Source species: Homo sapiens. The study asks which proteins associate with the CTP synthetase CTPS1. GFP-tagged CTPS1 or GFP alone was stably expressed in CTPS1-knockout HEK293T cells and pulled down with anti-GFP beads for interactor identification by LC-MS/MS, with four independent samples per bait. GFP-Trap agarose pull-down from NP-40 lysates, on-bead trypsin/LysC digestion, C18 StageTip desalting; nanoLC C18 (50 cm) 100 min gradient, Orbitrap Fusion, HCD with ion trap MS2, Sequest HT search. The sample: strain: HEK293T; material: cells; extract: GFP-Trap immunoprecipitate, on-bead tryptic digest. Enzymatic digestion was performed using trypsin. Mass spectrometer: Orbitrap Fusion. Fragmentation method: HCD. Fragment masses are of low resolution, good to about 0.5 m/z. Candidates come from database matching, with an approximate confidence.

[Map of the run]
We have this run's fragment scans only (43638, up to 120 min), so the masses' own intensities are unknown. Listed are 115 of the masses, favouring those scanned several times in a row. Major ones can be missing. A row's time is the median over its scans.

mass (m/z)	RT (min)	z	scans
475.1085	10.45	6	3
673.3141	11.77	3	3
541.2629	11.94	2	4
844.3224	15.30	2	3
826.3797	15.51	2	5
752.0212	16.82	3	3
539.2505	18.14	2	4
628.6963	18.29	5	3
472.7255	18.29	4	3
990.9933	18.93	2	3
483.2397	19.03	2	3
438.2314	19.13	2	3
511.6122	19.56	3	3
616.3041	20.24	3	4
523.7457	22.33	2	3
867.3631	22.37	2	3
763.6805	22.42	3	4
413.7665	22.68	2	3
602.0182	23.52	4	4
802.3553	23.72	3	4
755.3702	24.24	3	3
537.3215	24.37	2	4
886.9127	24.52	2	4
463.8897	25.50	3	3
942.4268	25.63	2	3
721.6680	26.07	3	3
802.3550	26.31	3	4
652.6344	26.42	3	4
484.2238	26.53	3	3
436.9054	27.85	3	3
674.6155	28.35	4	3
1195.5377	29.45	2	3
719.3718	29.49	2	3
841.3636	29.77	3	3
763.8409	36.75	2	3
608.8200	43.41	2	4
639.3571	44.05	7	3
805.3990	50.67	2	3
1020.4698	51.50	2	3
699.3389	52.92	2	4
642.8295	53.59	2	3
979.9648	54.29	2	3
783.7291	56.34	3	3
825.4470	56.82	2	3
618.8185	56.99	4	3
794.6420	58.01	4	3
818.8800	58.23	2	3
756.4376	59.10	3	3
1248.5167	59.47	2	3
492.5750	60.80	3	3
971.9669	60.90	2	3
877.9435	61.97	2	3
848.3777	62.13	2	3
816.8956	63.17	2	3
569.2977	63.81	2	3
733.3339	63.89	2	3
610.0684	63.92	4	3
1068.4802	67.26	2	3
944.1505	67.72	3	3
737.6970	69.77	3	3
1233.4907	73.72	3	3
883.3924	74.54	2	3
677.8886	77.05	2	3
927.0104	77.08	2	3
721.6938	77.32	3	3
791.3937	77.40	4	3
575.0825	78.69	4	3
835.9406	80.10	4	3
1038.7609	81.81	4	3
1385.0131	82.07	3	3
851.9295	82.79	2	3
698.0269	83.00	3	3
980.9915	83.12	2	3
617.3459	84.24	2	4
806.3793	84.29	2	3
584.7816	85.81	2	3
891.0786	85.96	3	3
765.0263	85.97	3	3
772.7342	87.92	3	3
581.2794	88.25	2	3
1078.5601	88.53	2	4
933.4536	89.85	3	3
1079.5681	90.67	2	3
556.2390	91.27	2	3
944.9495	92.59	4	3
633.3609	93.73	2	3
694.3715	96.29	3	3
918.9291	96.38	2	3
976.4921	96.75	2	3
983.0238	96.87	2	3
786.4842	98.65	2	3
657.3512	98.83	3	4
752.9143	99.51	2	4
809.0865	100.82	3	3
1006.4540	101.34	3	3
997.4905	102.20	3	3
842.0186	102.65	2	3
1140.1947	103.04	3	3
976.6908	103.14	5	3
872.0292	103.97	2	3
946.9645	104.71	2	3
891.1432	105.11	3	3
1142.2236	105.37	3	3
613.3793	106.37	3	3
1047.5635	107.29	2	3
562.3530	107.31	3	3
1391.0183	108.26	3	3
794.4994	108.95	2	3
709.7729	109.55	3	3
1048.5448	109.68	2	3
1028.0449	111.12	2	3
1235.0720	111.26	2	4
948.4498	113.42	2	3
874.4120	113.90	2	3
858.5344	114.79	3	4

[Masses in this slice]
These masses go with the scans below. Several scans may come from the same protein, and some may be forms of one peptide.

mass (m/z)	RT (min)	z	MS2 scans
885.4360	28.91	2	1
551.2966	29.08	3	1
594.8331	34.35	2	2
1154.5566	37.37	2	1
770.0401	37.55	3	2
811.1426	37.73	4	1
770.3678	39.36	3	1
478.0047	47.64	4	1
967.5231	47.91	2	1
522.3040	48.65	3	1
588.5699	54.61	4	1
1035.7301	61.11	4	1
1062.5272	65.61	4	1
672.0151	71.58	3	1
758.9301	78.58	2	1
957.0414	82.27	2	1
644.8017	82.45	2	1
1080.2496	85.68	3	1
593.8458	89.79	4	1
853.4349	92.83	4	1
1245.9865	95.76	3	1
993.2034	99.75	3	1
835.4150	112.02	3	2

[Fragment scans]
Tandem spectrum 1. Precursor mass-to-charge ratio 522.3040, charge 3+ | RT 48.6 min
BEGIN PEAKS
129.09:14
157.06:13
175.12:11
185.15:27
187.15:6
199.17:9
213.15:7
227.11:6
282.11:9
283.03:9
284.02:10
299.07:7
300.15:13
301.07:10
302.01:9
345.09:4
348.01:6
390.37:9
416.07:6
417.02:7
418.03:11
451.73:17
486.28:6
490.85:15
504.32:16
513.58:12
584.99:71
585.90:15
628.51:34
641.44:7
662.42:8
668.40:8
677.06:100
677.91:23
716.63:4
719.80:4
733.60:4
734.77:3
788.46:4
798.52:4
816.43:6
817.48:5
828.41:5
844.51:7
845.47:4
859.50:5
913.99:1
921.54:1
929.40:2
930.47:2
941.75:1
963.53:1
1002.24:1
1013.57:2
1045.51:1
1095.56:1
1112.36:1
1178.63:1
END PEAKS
Putative peptide: VLPSPARPFPASLGR
Reliability: 95%
Marked peaks: 157.06 (y1-H2O), 175.12 (y1), 185.15 (a2), 199.17 (b4++), 213.15 (b2), 282.11 (a3), 345.09 (y3), 390.37 (y11+++), 451.73 (y13+++), 486.28 (y5-NH3), 584.99 (y11++), 628.51 (y12++), 677.06 (y13++), 733.60 (y14++), 844.51 (y8), 845.47 (y8 13C)

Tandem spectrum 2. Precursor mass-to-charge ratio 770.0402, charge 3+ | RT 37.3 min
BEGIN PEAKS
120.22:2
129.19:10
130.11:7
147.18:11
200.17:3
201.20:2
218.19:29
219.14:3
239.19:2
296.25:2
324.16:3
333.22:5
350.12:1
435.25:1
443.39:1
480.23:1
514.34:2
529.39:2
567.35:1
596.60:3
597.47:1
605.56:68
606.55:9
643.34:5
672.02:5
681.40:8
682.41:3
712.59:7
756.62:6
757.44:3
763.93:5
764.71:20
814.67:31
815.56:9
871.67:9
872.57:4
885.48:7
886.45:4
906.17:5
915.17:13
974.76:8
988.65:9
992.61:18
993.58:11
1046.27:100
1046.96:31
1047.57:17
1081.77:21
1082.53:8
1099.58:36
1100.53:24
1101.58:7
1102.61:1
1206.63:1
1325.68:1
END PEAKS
Putative peptide: VREEEIEVDSRVADNSFDAK
Reliability: 99%
Marked peaks: 120.22 (Imm-F), 129.19 (y1-H2O), 147.18 (y1), 200.17 (y2-H2O), 218.19 (y2), 239.19 (b2-NH3), 333.22 (y3), 514.34 (b4), 567.35 (y5), 605.56 (y11++), 643.34 (b5), 672.02 (b11++), 681.40 (y6), 682.41 (y6 13C), 814.67 (b14++), 871.67 (b15++), 885.48 (b7), 886.45 (b7 13C), 906.17 (b16-H2O++), 915.17 (b16++), 988.65 (b17++), 1046.27 (b18++), 1081.77 (b19++), 1099.58 (b9), 1100.53 (b9 13C)

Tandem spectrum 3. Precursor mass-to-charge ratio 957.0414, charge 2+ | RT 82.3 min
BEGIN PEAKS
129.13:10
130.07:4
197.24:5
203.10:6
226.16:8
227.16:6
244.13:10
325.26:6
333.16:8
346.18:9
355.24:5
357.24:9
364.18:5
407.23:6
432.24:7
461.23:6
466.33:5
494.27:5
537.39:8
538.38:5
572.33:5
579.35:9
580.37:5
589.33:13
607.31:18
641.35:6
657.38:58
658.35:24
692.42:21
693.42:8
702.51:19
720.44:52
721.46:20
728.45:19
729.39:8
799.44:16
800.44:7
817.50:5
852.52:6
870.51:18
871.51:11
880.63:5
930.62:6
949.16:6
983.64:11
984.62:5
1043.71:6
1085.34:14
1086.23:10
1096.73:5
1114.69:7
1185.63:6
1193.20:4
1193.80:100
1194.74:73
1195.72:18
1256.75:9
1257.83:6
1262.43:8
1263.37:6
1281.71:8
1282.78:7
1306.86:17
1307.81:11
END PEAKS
Putative peptide: KDYSLLPLLAAAPQVGEK
Reliability: 99%
Marked peaks: 129.13 (y1-H2O), 226.16 (b2-H2O), 244.13 (b2), 333.16 (y3), 407.23 (b3), 432.24 (y4), 466.33 (a4), 494.27 (b4), 579.35 (a5), 589.33 (b5-H2O), 607.31 (b5), 657.38 (y6), 658.35 (y6 13C), 692.42 (a6), 702.51 (b6-H2O), 720.44 (b6), 721.46 (b6 13C), 728.45 (y7), 729.39 (y7 13C), 799.44 (y8 or b7-H2O), 817.50 (b7), 852.52 (y9-H2O), 870.51 (y9), 871.51 (y9 13C), 930.62 (b8), 983.64 (y10), 984.62 (y10 13C), 1043.71 (b9), 1114.69 (b10), 1185.63 (b11), 1193.80 (y12), 1194.74 (y12 13C), 1256.75 (b12), 1257.83 (b12 13C), 1306.86 (y13), 1307.81 (y13 13C)

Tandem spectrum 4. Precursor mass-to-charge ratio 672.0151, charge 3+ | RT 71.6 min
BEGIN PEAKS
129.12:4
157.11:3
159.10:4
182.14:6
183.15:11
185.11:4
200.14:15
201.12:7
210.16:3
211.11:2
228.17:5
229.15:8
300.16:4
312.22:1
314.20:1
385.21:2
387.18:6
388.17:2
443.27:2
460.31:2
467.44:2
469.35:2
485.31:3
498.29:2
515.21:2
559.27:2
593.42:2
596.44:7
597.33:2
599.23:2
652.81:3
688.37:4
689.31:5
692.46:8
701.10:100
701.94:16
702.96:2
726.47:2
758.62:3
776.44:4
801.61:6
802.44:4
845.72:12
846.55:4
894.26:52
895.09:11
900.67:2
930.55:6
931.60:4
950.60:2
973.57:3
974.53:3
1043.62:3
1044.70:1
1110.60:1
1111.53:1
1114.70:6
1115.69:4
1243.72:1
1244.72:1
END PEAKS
Putative peptide: QVPSSDPPRFQFLWGPR
Reliability: 99%
Marked peaks: 157.11 (y1-H2O), 159.10 (Imm-W), 200.14 (a2), 210.16 (b2-H2O), 228.17 (b2), 701.10 (y11++), 758.62 (y12++), 845.72 (y14++), 894.26 (y15++), 1111.53 (b10)

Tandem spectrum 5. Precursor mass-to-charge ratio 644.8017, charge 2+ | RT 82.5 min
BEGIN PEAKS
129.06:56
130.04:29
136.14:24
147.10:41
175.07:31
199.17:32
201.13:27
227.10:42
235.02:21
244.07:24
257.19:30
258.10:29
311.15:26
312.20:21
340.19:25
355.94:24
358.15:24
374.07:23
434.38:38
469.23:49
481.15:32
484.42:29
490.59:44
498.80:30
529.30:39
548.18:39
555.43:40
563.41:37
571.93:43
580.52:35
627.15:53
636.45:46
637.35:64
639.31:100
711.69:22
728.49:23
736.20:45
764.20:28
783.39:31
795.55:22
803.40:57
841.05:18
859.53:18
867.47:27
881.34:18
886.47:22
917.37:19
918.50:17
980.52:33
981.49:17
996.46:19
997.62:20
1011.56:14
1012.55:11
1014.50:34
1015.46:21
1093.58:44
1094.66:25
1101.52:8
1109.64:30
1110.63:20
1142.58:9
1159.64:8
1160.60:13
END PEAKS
Putative peptide: KDQNPAECKQQ
Reliability: 99%
Marked peaks: 129.06 (y1-H2O), 147.10 (y1), 227.10 (b2-NH3), 244.07 (b2), 257.19 (y2-H2O), 469.23 (b4-NH3), 571.93 (b10++ or y10-H2O++), 783.39 (b7), 803.40 (y7), 886.47 (b8), 917.37 (y8), 996.46 (b9-H2O), 1014.50 (b9), 1015.46 (b9 13C), 1142.58 (b10), 1160.60 (y10)

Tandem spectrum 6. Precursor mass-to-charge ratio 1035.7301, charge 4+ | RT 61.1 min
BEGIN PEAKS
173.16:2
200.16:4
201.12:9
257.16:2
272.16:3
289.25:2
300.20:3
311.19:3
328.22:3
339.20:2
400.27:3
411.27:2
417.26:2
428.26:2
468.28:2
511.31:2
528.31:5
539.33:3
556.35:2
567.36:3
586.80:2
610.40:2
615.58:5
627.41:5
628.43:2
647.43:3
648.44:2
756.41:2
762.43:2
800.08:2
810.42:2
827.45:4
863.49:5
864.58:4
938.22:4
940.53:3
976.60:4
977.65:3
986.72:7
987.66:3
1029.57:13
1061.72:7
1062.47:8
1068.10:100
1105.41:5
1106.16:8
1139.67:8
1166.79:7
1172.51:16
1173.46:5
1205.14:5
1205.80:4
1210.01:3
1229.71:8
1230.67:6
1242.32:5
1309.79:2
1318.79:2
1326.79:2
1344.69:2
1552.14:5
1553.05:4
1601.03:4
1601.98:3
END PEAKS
Putative peptide: AEAQQVEALPGPS(ph)LDQWHRSAGEEEDGPVLTDEQKSR
Reliability: 45%
Other contenders: AEAQQVEALPGPSLDQWHRS(ph)AGEEEDGPVLTDEQKSR, probability 45%; other, probability 10%
The peaks do not settle the modification site.
Marked peaks under the best match: 173.16 (a2), 201.12 (b2), 272.16 (b3), 400.27 (b4), 528.31 (b5), 610.40 (b6-NH3), 615.58 (y11++), 627.41 (b6), 628.43 (b6 13C), 647.43 (y5), 648.44 (y5 13C), 756.41 (b7), 762.43 (y6), 827.45 (b8), 863.49 (y7), 940.53 (b9), 976.60 (y8), 1029.57 (y27-H2O+++ or y27-NH3+++), 1229.71 (y11), 1230.67 (y11 13C), 1344.69 (y12), 1601.03 (y28++)

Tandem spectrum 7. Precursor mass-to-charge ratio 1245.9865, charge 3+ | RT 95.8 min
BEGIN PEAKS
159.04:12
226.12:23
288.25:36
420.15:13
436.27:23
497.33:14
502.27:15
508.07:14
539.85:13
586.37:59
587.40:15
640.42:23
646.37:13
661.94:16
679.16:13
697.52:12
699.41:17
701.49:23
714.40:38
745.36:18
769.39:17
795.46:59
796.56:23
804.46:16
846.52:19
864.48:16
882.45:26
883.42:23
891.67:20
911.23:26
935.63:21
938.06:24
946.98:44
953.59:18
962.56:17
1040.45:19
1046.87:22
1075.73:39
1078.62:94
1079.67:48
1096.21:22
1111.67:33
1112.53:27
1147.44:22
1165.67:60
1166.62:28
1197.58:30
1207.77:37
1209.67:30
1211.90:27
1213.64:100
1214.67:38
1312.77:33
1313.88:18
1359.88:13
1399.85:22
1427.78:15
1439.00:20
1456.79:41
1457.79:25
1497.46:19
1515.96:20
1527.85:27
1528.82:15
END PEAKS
Putative peptide: ISAPQPIPSNRIDTTSSASWVAGSFSPVSPPVVDLR
Reliability: 90%
Marked peaks: 159.04 (Imm-W), 288.25 (y2), 497.33 (b5), 502.27 (y4), 539.85 (y10++), 795.46 (y7), 804.46 (b8), 864.48 (y8-H2O), 882.45 (y8), 911.23 (y26+++), 953.59 (b19-H2O++), 962.56 (b19++), 1078.62 (y10), 1079.67 (y10 13C), 1096.21 (b21-H2O++), 1165.67 (y11), 1166.62 (y11 13C), 1312.77 (y12), 1313.88 (y12 13C), 1399.85 (y13), 1427.78 (b28++), 1456.79 (y14), 1457.79 (y14 13C), 1527.85 (y15), 1528.82 (y15 13C)

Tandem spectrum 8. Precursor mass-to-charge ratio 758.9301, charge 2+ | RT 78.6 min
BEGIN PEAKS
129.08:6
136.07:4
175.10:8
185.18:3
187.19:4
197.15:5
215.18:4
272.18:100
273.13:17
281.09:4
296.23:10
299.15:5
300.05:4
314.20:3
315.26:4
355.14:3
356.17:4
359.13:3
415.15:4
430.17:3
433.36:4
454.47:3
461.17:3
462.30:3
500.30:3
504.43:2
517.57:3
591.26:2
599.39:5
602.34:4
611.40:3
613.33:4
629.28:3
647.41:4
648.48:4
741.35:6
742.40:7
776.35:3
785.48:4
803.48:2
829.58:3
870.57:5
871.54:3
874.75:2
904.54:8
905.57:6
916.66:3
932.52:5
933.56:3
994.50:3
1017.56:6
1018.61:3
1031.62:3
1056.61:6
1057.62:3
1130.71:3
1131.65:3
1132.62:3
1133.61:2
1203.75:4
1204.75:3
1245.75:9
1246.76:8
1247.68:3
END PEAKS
Putative peptide: ITVFWKELIDPR
Reliability: 99%
Marked peaks: 175.10 (y1), 187.19 (a2), 197.15 (b2-H2O), 215.18 (b2), 272.18 (y2), 296.23 (b3-H2O), 314.20 (b3), 433.36 (a4), 500.30 (y4), 602.34 (y9++), 613.33 (y5), 647.41 (b5), 742.40 (y6), 870.57 (y7), 871.54 (y7 13C), 904.54 (b7), 905.57 (b7 13C), 1017.56 (b8), 1018.61 (b8 13C), 1056.61 (y8), 1057.62 (y8 13C), 1130.71 (b9), 1203.75 (y9), 1204.75 (y9 13C), 1245.75 (b10), 1246.76 (b10 13C)

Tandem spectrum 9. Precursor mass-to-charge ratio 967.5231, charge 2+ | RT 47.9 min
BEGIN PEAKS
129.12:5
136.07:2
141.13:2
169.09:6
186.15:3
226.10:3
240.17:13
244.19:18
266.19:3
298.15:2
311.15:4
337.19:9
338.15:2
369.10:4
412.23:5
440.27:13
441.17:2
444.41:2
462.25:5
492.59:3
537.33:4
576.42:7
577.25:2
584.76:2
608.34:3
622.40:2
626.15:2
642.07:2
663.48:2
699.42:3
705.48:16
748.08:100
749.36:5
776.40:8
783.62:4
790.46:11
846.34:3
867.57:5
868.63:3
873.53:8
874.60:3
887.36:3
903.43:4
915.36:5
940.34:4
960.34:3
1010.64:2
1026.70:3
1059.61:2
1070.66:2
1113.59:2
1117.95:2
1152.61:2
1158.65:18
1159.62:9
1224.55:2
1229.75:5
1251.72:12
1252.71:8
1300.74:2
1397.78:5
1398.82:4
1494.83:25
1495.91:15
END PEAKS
Putative peptide: AEPAAPPAAPSTPAPPPAVPK
Reliability: 99%
Marked peaks: 129.12 (y1-H2O), 226.10 (y2-H2O), 244.19 (y2), 298.15 (b3), 369.10 (b4), 412.23 (a5), 440.27 (b5), 441.17 (b5 13C), 537.33 (b6), 608.34 (y6), 699.42 (y15++), 705.48 (y7 or b8), 748.08 (y16++), 783.62 (y17++), 867.57 (y19++), 873.53 (y9), 874.60 (y9 13C), 1158.65 (y12 or b13), 1300.74 (y14), 1397.78 (y15), 1398.82 (y15 13C), 1494.83 (y16), 1495.91 (y16 13C)

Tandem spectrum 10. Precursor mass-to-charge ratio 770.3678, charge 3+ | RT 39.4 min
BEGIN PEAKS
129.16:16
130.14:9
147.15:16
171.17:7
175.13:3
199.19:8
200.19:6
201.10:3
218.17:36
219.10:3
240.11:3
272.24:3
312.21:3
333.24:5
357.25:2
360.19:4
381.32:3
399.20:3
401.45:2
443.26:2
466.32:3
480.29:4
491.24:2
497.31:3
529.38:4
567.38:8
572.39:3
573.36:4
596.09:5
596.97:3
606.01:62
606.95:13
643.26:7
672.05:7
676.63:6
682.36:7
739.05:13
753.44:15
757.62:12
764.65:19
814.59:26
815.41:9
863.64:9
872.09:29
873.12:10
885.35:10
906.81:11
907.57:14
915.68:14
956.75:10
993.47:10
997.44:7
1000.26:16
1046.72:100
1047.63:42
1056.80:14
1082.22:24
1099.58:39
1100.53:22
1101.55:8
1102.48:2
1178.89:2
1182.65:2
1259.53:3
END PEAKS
Compared with scan 2, this peptide measures about 0.98 Da heavier. Shared peaks include that scan's b15++, b18++, b19++, y1, y2, y3, y5 and y11++.
Putative peptide: VREEEIEVDSRVADN(deam)SFDAK
Reliability: 98%
Marked peaks: 147.15 (y1), 218.17 (y2), 333.24 (y3), 357.25 (a3), 399.20 (y7++), 443.26 (b7++), 480.29 (y4), 497.31 (b4-NH3), 567.38 (y5), 606.01 (y11++), 643.26 (b5), 672.05 (b11++), 682.36 (y6), 764.65 (parent-H2O+++), 814.59 (b14++), 872.09 (b15++), 885.35 (b7), 906.81 (b16-H2O++ or b16-NH3++), 915.68 (b16++), 1046.72 (b18++), 1082.22 (b19++), 1099.58 (b9), 1100.53 (b9 13C)

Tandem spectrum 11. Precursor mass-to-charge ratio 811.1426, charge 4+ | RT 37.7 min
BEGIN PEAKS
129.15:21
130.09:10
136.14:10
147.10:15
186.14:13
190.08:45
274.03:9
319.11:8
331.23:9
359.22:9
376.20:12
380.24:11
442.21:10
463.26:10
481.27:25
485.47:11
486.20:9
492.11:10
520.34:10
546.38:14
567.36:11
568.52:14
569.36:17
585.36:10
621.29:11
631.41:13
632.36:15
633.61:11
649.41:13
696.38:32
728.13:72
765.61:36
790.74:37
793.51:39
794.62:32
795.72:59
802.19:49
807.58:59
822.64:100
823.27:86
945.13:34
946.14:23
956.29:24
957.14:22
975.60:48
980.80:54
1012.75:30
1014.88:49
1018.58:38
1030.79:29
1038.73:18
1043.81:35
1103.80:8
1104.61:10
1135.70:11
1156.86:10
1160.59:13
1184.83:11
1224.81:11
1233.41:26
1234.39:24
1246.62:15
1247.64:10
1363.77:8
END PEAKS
Putative peptide: (ac)-M(ox)EGSGEQPGPQPQHPGDHRIRDGDFVVLK
Reliability: 90%
Marked peaks: 129.15 (y1-H2O), 147.10 (y1), 190.08 (b1), 319.11 (b2), 359.22 (y3), 376.20 (b3), 463.26 (b4), 520.34 (b5), 621.29 (y16+++ or a6), 649.41 (b6), 696.38 (y18+++), 728.13 (y12++), 822.64 (y22+++ or b22+++), 975.60 (y27+++), 1018.58 (y28+++), 1043.81 (y18++), 1184.83 (y21++), 1233.41 (y22++ or b22++)

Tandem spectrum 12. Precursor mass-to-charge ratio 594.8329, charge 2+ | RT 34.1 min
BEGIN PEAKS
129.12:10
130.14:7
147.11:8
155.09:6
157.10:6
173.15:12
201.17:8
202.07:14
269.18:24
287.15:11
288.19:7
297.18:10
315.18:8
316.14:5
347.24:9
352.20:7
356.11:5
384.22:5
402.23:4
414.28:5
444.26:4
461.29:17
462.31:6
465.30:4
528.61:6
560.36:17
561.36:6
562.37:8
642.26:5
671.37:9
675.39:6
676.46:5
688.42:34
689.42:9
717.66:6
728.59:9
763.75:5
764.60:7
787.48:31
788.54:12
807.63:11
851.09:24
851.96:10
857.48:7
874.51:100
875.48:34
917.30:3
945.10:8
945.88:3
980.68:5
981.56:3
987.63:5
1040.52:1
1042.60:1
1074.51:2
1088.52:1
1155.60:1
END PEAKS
Putative peptide: GGSISVQVNSIK
Reliability: 99%
Marked peaks: 129.12 (y1-H2O), 147.11 (y1), 202.07 (b3), 287.15 (a4), 297.18 (b4-H2O), 315.18 (b4), 347.24 (y3), 384.22 (b5-H2O), 402.23 (b5), 444.26 (y4-NH3), 461.29 (y4), 462.31 (y4 13C), 560.36 (y5), 561.36 (y5 13C), 671.37 (y6-NH3), 688.42 (y6), 689.42 (y6 13C), 728.59 (b8), 787.48 (y7), 788.54 (y7 13C), 857.48 (y8-NH3), 874.51 (y8), 875.48 (y8 13C), 987.63 (y9), 1042.60 (b11)

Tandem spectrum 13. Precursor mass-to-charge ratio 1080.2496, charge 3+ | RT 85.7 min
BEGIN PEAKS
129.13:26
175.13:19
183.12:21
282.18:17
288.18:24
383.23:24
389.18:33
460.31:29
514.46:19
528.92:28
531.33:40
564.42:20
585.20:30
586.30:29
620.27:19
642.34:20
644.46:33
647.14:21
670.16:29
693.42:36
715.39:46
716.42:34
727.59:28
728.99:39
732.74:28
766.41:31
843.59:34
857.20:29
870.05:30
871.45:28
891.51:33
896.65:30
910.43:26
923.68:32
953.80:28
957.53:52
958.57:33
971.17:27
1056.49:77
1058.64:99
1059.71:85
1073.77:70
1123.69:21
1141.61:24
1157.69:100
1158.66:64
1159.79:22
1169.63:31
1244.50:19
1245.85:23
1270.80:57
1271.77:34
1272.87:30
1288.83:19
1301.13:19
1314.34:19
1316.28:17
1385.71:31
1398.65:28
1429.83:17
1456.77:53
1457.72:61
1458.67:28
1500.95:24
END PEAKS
Putative peptide: AASRGPNSVSEISEAPLATQIVTNQALAATLR via the M+2 peak
Reliability: 98%
Marked peaks: 175.13 (y1), 288.18 (y2), 389.18 (y3), 460.31 (y4), 528.92 (b11++), 531.33 (y5), 585.20 (b12++), 644.46 (y6), 693.42 (b14++), 715.39 (y7), 728.99 (b15++), 843.59 (y8), 891.51 (y17++), 910.43 (b10-NH3), 957.53 (y9), 958.57 (y9 13C), 1056.49 (b11), 1058.64 (y10), 1059.71 (y10 13C), 1073.77 (parent-H2O+++), 1141.61 (a12), 1157.69 (y11), 1158.66 (y11 13C), 1169.63 (b12), 1270.80 (y12), 1271.77 (y12 13C), 1385.71 (b14), 1456.77 (b15)

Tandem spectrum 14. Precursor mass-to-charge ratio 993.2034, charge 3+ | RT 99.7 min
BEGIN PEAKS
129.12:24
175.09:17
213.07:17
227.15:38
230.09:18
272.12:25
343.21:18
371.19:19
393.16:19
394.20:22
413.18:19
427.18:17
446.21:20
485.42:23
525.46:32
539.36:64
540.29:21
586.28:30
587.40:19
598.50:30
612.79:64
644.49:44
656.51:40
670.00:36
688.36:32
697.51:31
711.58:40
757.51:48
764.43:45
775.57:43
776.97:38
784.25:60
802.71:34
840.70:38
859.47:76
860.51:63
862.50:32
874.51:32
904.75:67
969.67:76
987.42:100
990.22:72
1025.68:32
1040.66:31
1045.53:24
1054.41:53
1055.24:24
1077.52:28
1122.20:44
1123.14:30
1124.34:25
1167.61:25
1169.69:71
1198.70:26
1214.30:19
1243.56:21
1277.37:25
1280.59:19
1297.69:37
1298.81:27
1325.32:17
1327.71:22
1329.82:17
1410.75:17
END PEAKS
Putative peptide: RDPNVTEQHFLTQLQELGILSLTPAR via the M+1 peak
Reliability: 90%
Other contenders: RDPNVTEQHFLTQ(deam)LQELGILSLTPAR, probability 5%
The 1 Da shift has two readings: isotope or deamidation.
Marked peaks under the best match: 129.12 (a1), 175.09 (y1), 272.12 (b2), 343.21 (y3), 427.18 (y4-NH3), 612.79 (b10++), 644.49 (y6), 757.51 (y7), 784.25 (b13++), 840.70 (b14++), 904.75 (b15++), 1025.68 (b17++), 1040.66 (y10), 1054.41 (b18++), 1077.52 (b9), 1167.61 (b20++), 1169.69 (y11), 1297.69 (y12), 1298.81 (y12 13C)

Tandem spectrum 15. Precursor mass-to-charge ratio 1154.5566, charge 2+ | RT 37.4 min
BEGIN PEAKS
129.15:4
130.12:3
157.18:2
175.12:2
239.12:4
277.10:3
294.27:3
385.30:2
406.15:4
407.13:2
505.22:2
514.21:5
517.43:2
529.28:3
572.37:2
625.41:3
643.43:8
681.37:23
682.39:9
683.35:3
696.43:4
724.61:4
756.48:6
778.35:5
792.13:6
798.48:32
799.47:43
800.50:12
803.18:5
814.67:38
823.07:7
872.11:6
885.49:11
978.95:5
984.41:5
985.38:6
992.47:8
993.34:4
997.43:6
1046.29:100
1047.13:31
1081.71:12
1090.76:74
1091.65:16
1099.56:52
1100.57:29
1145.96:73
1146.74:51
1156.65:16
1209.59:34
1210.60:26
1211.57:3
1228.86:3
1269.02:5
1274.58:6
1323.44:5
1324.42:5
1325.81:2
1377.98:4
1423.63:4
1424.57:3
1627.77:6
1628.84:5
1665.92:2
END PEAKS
The same neutral mass as scan 2, at another charge and at about the same time. Shared peaks include that scan's b4, b5, b7, b9, b14++, b18++, b19++ and y6.
Putative peptide: VREEEIEVDSRVADNSFDAK
Reliability: 99%
Marked peaks: 129.15 (y1-H2O), 239.12 (b2-NH3), 385.30 (b3), 514.21 (b4), 625.41 (b5-H2O), 643.43 (b5), 681.37 (y6), 682.39 (y6 13C), 756.48 (b6), 778.35 (y7-H2O), 814.67 (b14++), 885.49 (b7), 984.41 (b8), 1046.29 (b18++), 1081.71 (b19++), 1099.56 (b9), 1100.57 (b9 13C), 1145.96 (parent-H2O++), 1209.59 (y11), 1210.60 (y11 13C), 1325.81 (b11-NH3), 1627.77 (b14), 1628.84 (b14 13C), 1665.92 (y15)

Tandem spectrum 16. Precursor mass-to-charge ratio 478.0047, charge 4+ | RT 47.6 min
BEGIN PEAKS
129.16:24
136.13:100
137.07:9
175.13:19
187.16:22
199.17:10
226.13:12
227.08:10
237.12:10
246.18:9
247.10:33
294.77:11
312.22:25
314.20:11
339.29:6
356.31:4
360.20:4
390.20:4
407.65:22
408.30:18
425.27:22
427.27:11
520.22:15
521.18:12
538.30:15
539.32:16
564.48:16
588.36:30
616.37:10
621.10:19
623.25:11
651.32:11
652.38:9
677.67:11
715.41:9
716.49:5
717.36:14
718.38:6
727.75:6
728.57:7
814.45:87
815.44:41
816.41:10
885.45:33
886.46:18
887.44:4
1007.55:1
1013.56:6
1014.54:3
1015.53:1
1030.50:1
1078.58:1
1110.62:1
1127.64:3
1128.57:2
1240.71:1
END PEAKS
Putative peptide: QYYTLLNKAPEYLHR
Reliability: 99%
Marked peaks: 136.13 (Imm-Y), 175.13 (y1), 294.77 (y4++), 312.22 (y2), 407.65 (y6++), 425.27 (y3), 427.27 (a3), 538.30 (b4-H2O), 539.32 (b9-H2O++ or b4-NH3), 564.48 (y9++), 588.36 (y4), 621.10 (y10++), 651.32 (b5-H2O), 677.67 (y11++), 717.36 (y5), 718.38 (y5 13C), 727.75 (y12++), 814.45 (y6), 815.44 (y6 13C), 885.45 (y7), 886.46 (y7 13C), 1007.55 (b8-NH3), 1013.56 (y8), 1014.54 (y8 13C), 1078.58 (b9-NH3), 1127.64 (y9), 1128.57 (y9 13C), 1240.71 (y10)

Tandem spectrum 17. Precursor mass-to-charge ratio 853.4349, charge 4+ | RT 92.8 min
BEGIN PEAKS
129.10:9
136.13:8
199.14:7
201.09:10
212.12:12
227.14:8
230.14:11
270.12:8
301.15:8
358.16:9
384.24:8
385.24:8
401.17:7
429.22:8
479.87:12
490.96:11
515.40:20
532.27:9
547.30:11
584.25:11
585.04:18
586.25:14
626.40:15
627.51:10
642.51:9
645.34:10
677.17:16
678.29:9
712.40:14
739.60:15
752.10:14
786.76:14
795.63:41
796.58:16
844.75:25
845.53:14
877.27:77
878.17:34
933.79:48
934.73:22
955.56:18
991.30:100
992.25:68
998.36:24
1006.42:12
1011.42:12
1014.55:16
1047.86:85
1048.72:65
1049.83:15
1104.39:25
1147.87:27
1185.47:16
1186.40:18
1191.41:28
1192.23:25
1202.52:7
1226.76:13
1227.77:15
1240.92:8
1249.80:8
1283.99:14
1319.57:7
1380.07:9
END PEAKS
Putative peptide: ATGATQQDANASSLLDIYSFWLNRSAKVPER via the M+1 peak
Reliability: 98%
Marked peaks: 136.13 (Imm-Y), 201.09 (y3++), 212.12 (b3-H2O), 230.14 (b3), 301.15 (b4), 401.17 (y3), 479.87 (b10++), 752.10 (y12++), 795.63 (y13++), 877.27 (y14++), 933.79 (y15++), 991.30 (y16++), 1011.42 (b11-H2O), 1047.86 (y17++), 1104.39 (y18++), 1147.87 (y19++), 1185.47 (b13-H2O), 1191.41 (y20++), 1226.76 (y21++), 1283.99 (y22++), 1319.57 (y23++)

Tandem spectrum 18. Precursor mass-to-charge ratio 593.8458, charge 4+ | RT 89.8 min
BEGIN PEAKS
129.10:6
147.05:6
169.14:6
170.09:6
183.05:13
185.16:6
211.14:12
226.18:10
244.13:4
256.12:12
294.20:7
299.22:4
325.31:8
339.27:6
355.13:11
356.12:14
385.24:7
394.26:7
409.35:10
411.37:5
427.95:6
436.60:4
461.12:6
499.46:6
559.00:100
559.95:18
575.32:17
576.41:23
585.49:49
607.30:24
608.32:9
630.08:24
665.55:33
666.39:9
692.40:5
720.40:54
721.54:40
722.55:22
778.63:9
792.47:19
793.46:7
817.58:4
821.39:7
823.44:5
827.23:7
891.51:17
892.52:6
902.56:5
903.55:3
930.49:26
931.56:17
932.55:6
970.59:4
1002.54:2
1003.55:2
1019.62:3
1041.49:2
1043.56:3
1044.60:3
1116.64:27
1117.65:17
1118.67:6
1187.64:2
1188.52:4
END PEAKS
Compared with scan 3, the neutral mass is about 459.29 Da heavier. Recurring here: that scan's b2, b5, b6, b7, b8 and b9. Moved by the same mass: scan 3's y3 to 792.47 (y7 here), y4 to 891.51 (y8 here), y6 to 1116.64 (y10 here), y7 to 1187.64 (y11 here).
Putative peptide: KDYSLLPLLAAAPQVGEKIAFK
Reliability: 99%
Marked peaks: 129.10 (y1-H2O), 147.05 (y1), 183.05 (y3++), 226.18 (b2-H2O), 244.13 (b2), 294.20 (y2), 409.35 (b7++), 559.00 (y10++), 585.49 (y11-H2O++), 607.30 (b5), 608.32 (b5 13C), 630.08 (y12++), 665.55 (y13++), 692.40 (a6), 720.40 (b6), 778.63 (y15++), 792.47 (y7), 793.46 (y7 13C), 817.58 (b7), 827.23 (y16++), 891.51 (y8), 892.52 (y8 13C), 902.56 (a8), 930.49 (b8), 931.56 (b8 13C), 1002.54 (y9-NH3), 1019.62 (y9), 1043.56 (b9), 1116.64 (y10), 1117.65 (y10 13C), 1187.64 (y11)

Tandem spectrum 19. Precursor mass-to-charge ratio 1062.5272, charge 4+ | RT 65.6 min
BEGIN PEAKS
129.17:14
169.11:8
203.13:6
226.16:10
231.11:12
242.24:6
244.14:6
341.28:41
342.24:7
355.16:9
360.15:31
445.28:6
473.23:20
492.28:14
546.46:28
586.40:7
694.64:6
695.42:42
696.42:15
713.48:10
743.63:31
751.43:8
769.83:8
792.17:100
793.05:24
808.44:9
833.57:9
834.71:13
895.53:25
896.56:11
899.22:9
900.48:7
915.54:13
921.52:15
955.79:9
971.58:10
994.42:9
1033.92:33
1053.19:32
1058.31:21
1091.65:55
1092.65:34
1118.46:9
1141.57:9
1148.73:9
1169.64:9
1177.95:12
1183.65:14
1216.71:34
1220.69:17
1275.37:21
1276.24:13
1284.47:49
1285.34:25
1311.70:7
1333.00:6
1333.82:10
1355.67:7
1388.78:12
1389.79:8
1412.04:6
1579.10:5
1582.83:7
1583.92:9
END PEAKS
Putative peptide: TEELKPQVEEKNLEELEEKS(ph)TTPPPAEPVSLPQEPPK
Reliability: 50%
Other contenders: TEELKPQVEEKNLEELEEKSTT(ph)PPPAEPVSLPQEPPK, probability 40%; TEELKPQVEEKNLEELEEKST(ph)TPPPAEPVSLPQEPPK, probability 5%
The peaks do not settle the modification site.
Marked peaks under the best match: 129.17 (y1-H2O), 203.13 (a2), 226.16 (y2-H2O), 231.11 (b2), 244.14 (y2), 341.28 (y3), 360.15 (b3), 445.28 (a4), 473.23 (b4), 546.46 (y10++), 695.42 (y6), 696.42 (y6 13C), 713.48 (b12++), 743.63 (y14++), 769.83 (b13++), 792.17 (y15++), 808.44 (y7 or b7-H2O), 834.71 (b14++), 895.53 (y8), 896.56 (y8 13C), 899.22 (b15++), 921.52 (b23+++ or b24-H3PO4+++), 955.79 (b16++), 1053.19 (b27+++), 1058.31 (parent-H2O++++), 1091.65 (y10), 1092.65 (y10 13C), 1118.46 (b29+++), 1141.57 (y30+++ or b30-H2O+++), 1148.73 (b19++), 1169.64 (y21++), 1183.65 (b10), 1216.71 (y32+++), 1220.69 (y11), 1284.47 (b22-H3PO4++), 1311.70 (b11), 1388.78 (y13), 1389.79 (y13 13C), 1412.04 (y25++), 1579.10 (b27++), 1582.83 (y15), 1583.92 (y15 13C)

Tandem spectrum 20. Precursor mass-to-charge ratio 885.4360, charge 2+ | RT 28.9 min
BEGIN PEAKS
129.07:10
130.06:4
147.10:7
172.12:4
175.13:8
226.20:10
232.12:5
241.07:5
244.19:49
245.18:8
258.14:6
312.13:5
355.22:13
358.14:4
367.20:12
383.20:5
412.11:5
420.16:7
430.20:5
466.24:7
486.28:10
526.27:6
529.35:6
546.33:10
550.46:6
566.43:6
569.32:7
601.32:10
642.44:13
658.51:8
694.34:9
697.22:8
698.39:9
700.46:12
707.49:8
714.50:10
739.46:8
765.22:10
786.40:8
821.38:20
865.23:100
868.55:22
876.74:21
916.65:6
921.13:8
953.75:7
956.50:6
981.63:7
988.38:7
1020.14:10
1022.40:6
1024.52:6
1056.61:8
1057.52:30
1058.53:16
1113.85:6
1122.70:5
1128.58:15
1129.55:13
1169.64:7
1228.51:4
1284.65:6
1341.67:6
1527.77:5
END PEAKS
Putative peptide: ENNNNNEKVLDLEPK
Reliability: 99%
Marked peaks: 129.07 (y1-H2O), 147.10 (y1), 226.20 (b2-H2O or y2-H2O), 244.19 (b2 or y2), 355.22 (y3-H2O), 358.14 (b3), 486.28 (y4), 569.32 (b5-NH3), 601.32 (y5), 700.46 (b6), 714.50 (y6), 821.38 (y14++), 876.74 (parent-H2O++), 1056.61 (b9), 1169.64 (b10), 1284.65 (b11)

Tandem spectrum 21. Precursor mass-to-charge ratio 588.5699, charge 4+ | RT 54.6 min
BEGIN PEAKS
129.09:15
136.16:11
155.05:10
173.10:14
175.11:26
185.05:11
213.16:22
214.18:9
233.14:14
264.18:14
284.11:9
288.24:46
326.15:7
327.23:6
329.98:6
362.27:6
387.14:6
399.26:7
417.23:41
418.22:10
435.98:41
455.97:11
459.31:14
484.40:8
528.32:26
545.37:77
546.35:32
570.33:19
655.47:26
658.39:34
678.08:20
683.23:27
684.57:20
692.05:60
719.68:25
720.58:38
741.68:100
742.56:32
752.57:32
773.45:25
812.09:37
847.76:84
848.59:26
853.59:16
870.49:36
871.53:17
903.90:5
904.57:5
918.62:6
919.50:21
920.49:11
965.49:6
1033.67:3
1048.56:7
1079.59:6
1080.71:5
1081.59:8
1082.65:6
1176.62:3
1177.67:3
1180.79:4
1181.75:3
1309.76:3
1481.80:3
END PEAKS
Putative peptide: ATETDKEPQRLLVPDIQEIR
Reliability: 99%
Marked peaks: 155.05 (b2-H2O), 173.10 (b2), 175.11 (y1), 284.11 (b3-H2O), 288.24 (y2), 329.98 (y5++), 387.14 (y6++), 399.26 (y3-H2O), 417.23 (y3), 418.22 (y3 13C), 435.98 (y7++), 528.32 (y4-NH3), 545.37 (y4), 546.35 (y4 13C), 658.39 (y5), 692.05 (b12++), 741.68 (b13++), 773.45 (y6), 847.76 (b15++), 853.59 (y14++), 870.49 (y7), 871.53 (y7 13C), 903.90 (b16++), 1481.80 (b13)

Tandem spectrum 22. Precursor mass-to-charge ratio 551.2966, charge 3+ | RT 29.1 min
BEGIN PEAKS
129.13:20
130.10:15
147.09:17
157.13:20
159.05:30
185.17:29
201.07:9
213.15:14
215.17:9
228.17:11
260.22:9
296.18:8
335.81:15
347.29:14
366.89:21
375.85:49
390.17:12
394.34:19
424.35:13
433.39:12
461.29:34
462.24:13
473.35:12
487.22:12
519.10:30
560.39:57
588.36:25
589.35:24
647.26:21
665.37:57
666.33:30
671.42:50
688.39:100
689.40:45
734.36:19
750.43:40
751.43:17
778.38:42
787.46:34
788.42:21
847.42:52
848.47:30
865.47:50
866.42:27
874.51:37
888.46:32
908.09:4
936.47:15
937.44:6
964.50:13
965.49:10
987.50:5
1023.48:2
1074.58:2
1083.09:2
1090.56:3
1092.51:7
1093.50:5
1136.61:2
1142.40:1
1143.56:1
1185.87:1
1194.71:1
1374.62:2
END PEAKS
Against scan 12, this peptide measures about 463.22 Da heavier. Shared peaks include that scan's y1, y3, y4, y5, y6, y7, y8 and y9. Shifted by that mass: that scan's b3 to 665.37 (b7 here), b4 to 778.38 (b8 here), b5 to 865.47 (b9 here).
Putative peptide: GSYRGGSISVQVNSIK
Reliability: 99%
Marked peaks: 129.13 (y1-H2O), 147.09 (y1), 260.22 (y2), 347.29 (y3), 390.17 (b8++), 394.34 (y7++), 424.35 (b9-H2O++), 433.39 (b9++), 461.29 (y4), 462.24 (y4 13C), 560.39 (y5), 647.26 (b7-H2O), 665.37 (b7), 666.33 (b7 13C), 671.42 (y6-NH3), 688.39 (y6), 689.40 (y6 13C), 778.38 (b8), 787.46 (y7), 788.42 (y7 13C), 847.42 (b9-H2O), 848.47 (b9-H2O 13C), 865.47 (b9), 866.42 (b9 13C), 874.51 (y8), 964.50 (b10), 965.49 (b10 13C), 987.50 (y9), 1092.51 (b11), 1093.50 (b11 13C)

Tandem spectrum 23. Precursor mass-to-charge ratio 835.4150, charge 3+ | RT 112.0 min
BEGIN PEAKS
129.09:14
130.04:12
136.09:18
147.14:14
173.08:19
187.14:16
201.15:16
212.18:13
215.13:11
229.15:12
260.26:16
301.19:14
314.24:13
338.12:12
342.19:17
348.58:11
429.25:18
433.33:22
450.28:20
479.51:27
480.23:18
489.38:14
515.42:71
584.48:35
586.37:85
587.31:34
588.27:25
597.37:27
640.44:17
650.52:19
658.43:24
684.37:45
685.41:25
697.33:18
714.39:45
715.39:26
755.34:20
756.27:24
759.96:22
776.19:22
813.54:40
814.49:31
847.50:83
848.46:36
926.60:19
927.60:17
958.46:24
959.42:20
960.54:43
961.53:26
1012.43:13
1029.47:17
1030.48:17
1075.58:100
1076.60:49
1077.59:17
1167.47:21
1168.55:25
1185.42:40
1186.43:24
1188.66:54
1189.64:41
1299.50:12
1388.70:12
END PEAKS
Putative peptide: ATGATQQDANASSLLDIYSFW(kyn)LK
Reliability: 90%
Marked peaks: 129.09 (y1-H2O), 136.09 (Imm-Y), 147.14 (y1), 173.08 (b2), 212.18 (b3-H2O), 260.26 (y2), 301.19 (b4), 433.33 (y3-NH3), 450.28 (y3), 515.42 (b11++), 597.37 (y4), 658.43 (b7), 684.37 (y5), 685.41 (y5 13C), 755.34 (b8-H2O), 756.27 (b8-NH3), 847.50 (y6), 848.46 (y6 13C), 958.46 (b10), 960.54 (y7), 961.53 (y7 13C), 1012.43 (b11-NH3), 1029.47 (b11), 1075.58 (y8), 1076.60 (y8 13C), 1188.66 (y9), 1189.64 (y9 13C), 1388.70 (y11)

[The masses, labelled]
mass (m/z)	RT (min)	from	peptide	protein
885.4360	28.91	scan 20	ENNNNNEKVLDLEPK	COIL
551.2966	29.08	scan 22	GSYRGGSISVQVNSIK	NOLC1
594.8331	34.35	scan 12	GGSISVQVNSIK	NOLC1
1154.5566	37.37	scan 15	VREEEIEVDSRVADNSFDAK	NOLC1
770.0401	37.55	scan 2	VREEEIEVDSRVADNSFDAK	NOLC1
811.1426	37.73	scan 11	(ac)-M(ox)EGSGEQPGPQPQHPGDHRIRDGDFVVLK	TRMT6
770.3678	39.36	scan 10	VREEEIEVDSRVADN(deam)SFDAK	NOLC1
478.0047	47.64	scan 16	QYYTLLNKAPEYLHR	G3BP2
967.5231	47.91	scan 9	AEPAAPPAAPSTPAPPPAVPK	PRRC2A
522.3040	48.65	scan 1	VLPSPARPFPASLGR	PRRC2A
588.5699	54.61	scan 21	ATETDKEPQRLLVPDIQEIR	KIF1A
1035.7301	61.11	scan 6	AEAQQVEALPGPS(ph)LDQWHRSAGEEEDGPVLTDEQKSR (site uncertain)	ARL6IP4
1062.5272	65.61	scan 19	TEELKPQVEEKNLEELEEKS(ph)TTPPPAEPVSLPQEPPK (site uncertain)	G3BP2
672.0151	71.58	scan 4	QVPSSDPPRFQFLWGPR	MAGEB2
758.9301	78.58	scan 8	ITVFWKELIDPR	COIL
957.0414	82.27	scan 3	KDYSLLPLLAAAPQVGEK	COIL
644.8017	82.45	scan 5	KDQNPAECKQQ	NAP1L1
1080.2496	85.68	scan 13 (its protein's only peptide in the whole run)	AASRGPNSVSEISEAPLATQIVTNQALAATLR via the M+2 peak	TRO (rests on one peptide)
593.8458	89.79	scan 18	KDYSLLPLLAAAPQVGEKIAFK	COIL
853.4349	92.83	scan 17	ATGATQQDANASSLLDIYSFWLNRSAKVPER via the M+1 peak	a variant or close relative of NOLC1
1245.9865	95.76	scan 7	ISAPQPIPSNRIDTTSSASWVAGSFSPVSPPVVDLR	IBTK
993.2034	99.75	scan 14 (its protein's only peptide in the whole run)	RDPNVTEQHFLTQLQELGILSLTPAR via the M+1 peak	N4BP1 (rests on one peptide)
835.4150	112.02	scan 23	ATGATQQDANASSLLDIYSFW(kyn)LK	NOLC1

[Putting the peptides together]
- Scans 1 and 9: 2 peptides of Protein PRRC2A (PRRC2A, P48634). These scans cover residues 506-526 and 2033-2047 of its 2157 residues.
- Scans 2, 10, 12, 15, 17, 22 and 23: 5 peptides of Nucleolar and coiled-body phosphoprotein 1 (NOLC1, Q14978) or of its close relatives.
- Scans 3, 8, 18 and 20: 4 peptides of Coilin (COIL, P38432). These scans cover residues 137-151, 459-480 and 550-561 of its 576 residues.
- Scans 16 and 19: 2 peptides of Ras GTPase-activating protein-binding protein 2 (G3BP2, Q9UN86). These scans cover residues 18-32 and 206-242 of its 482 residues.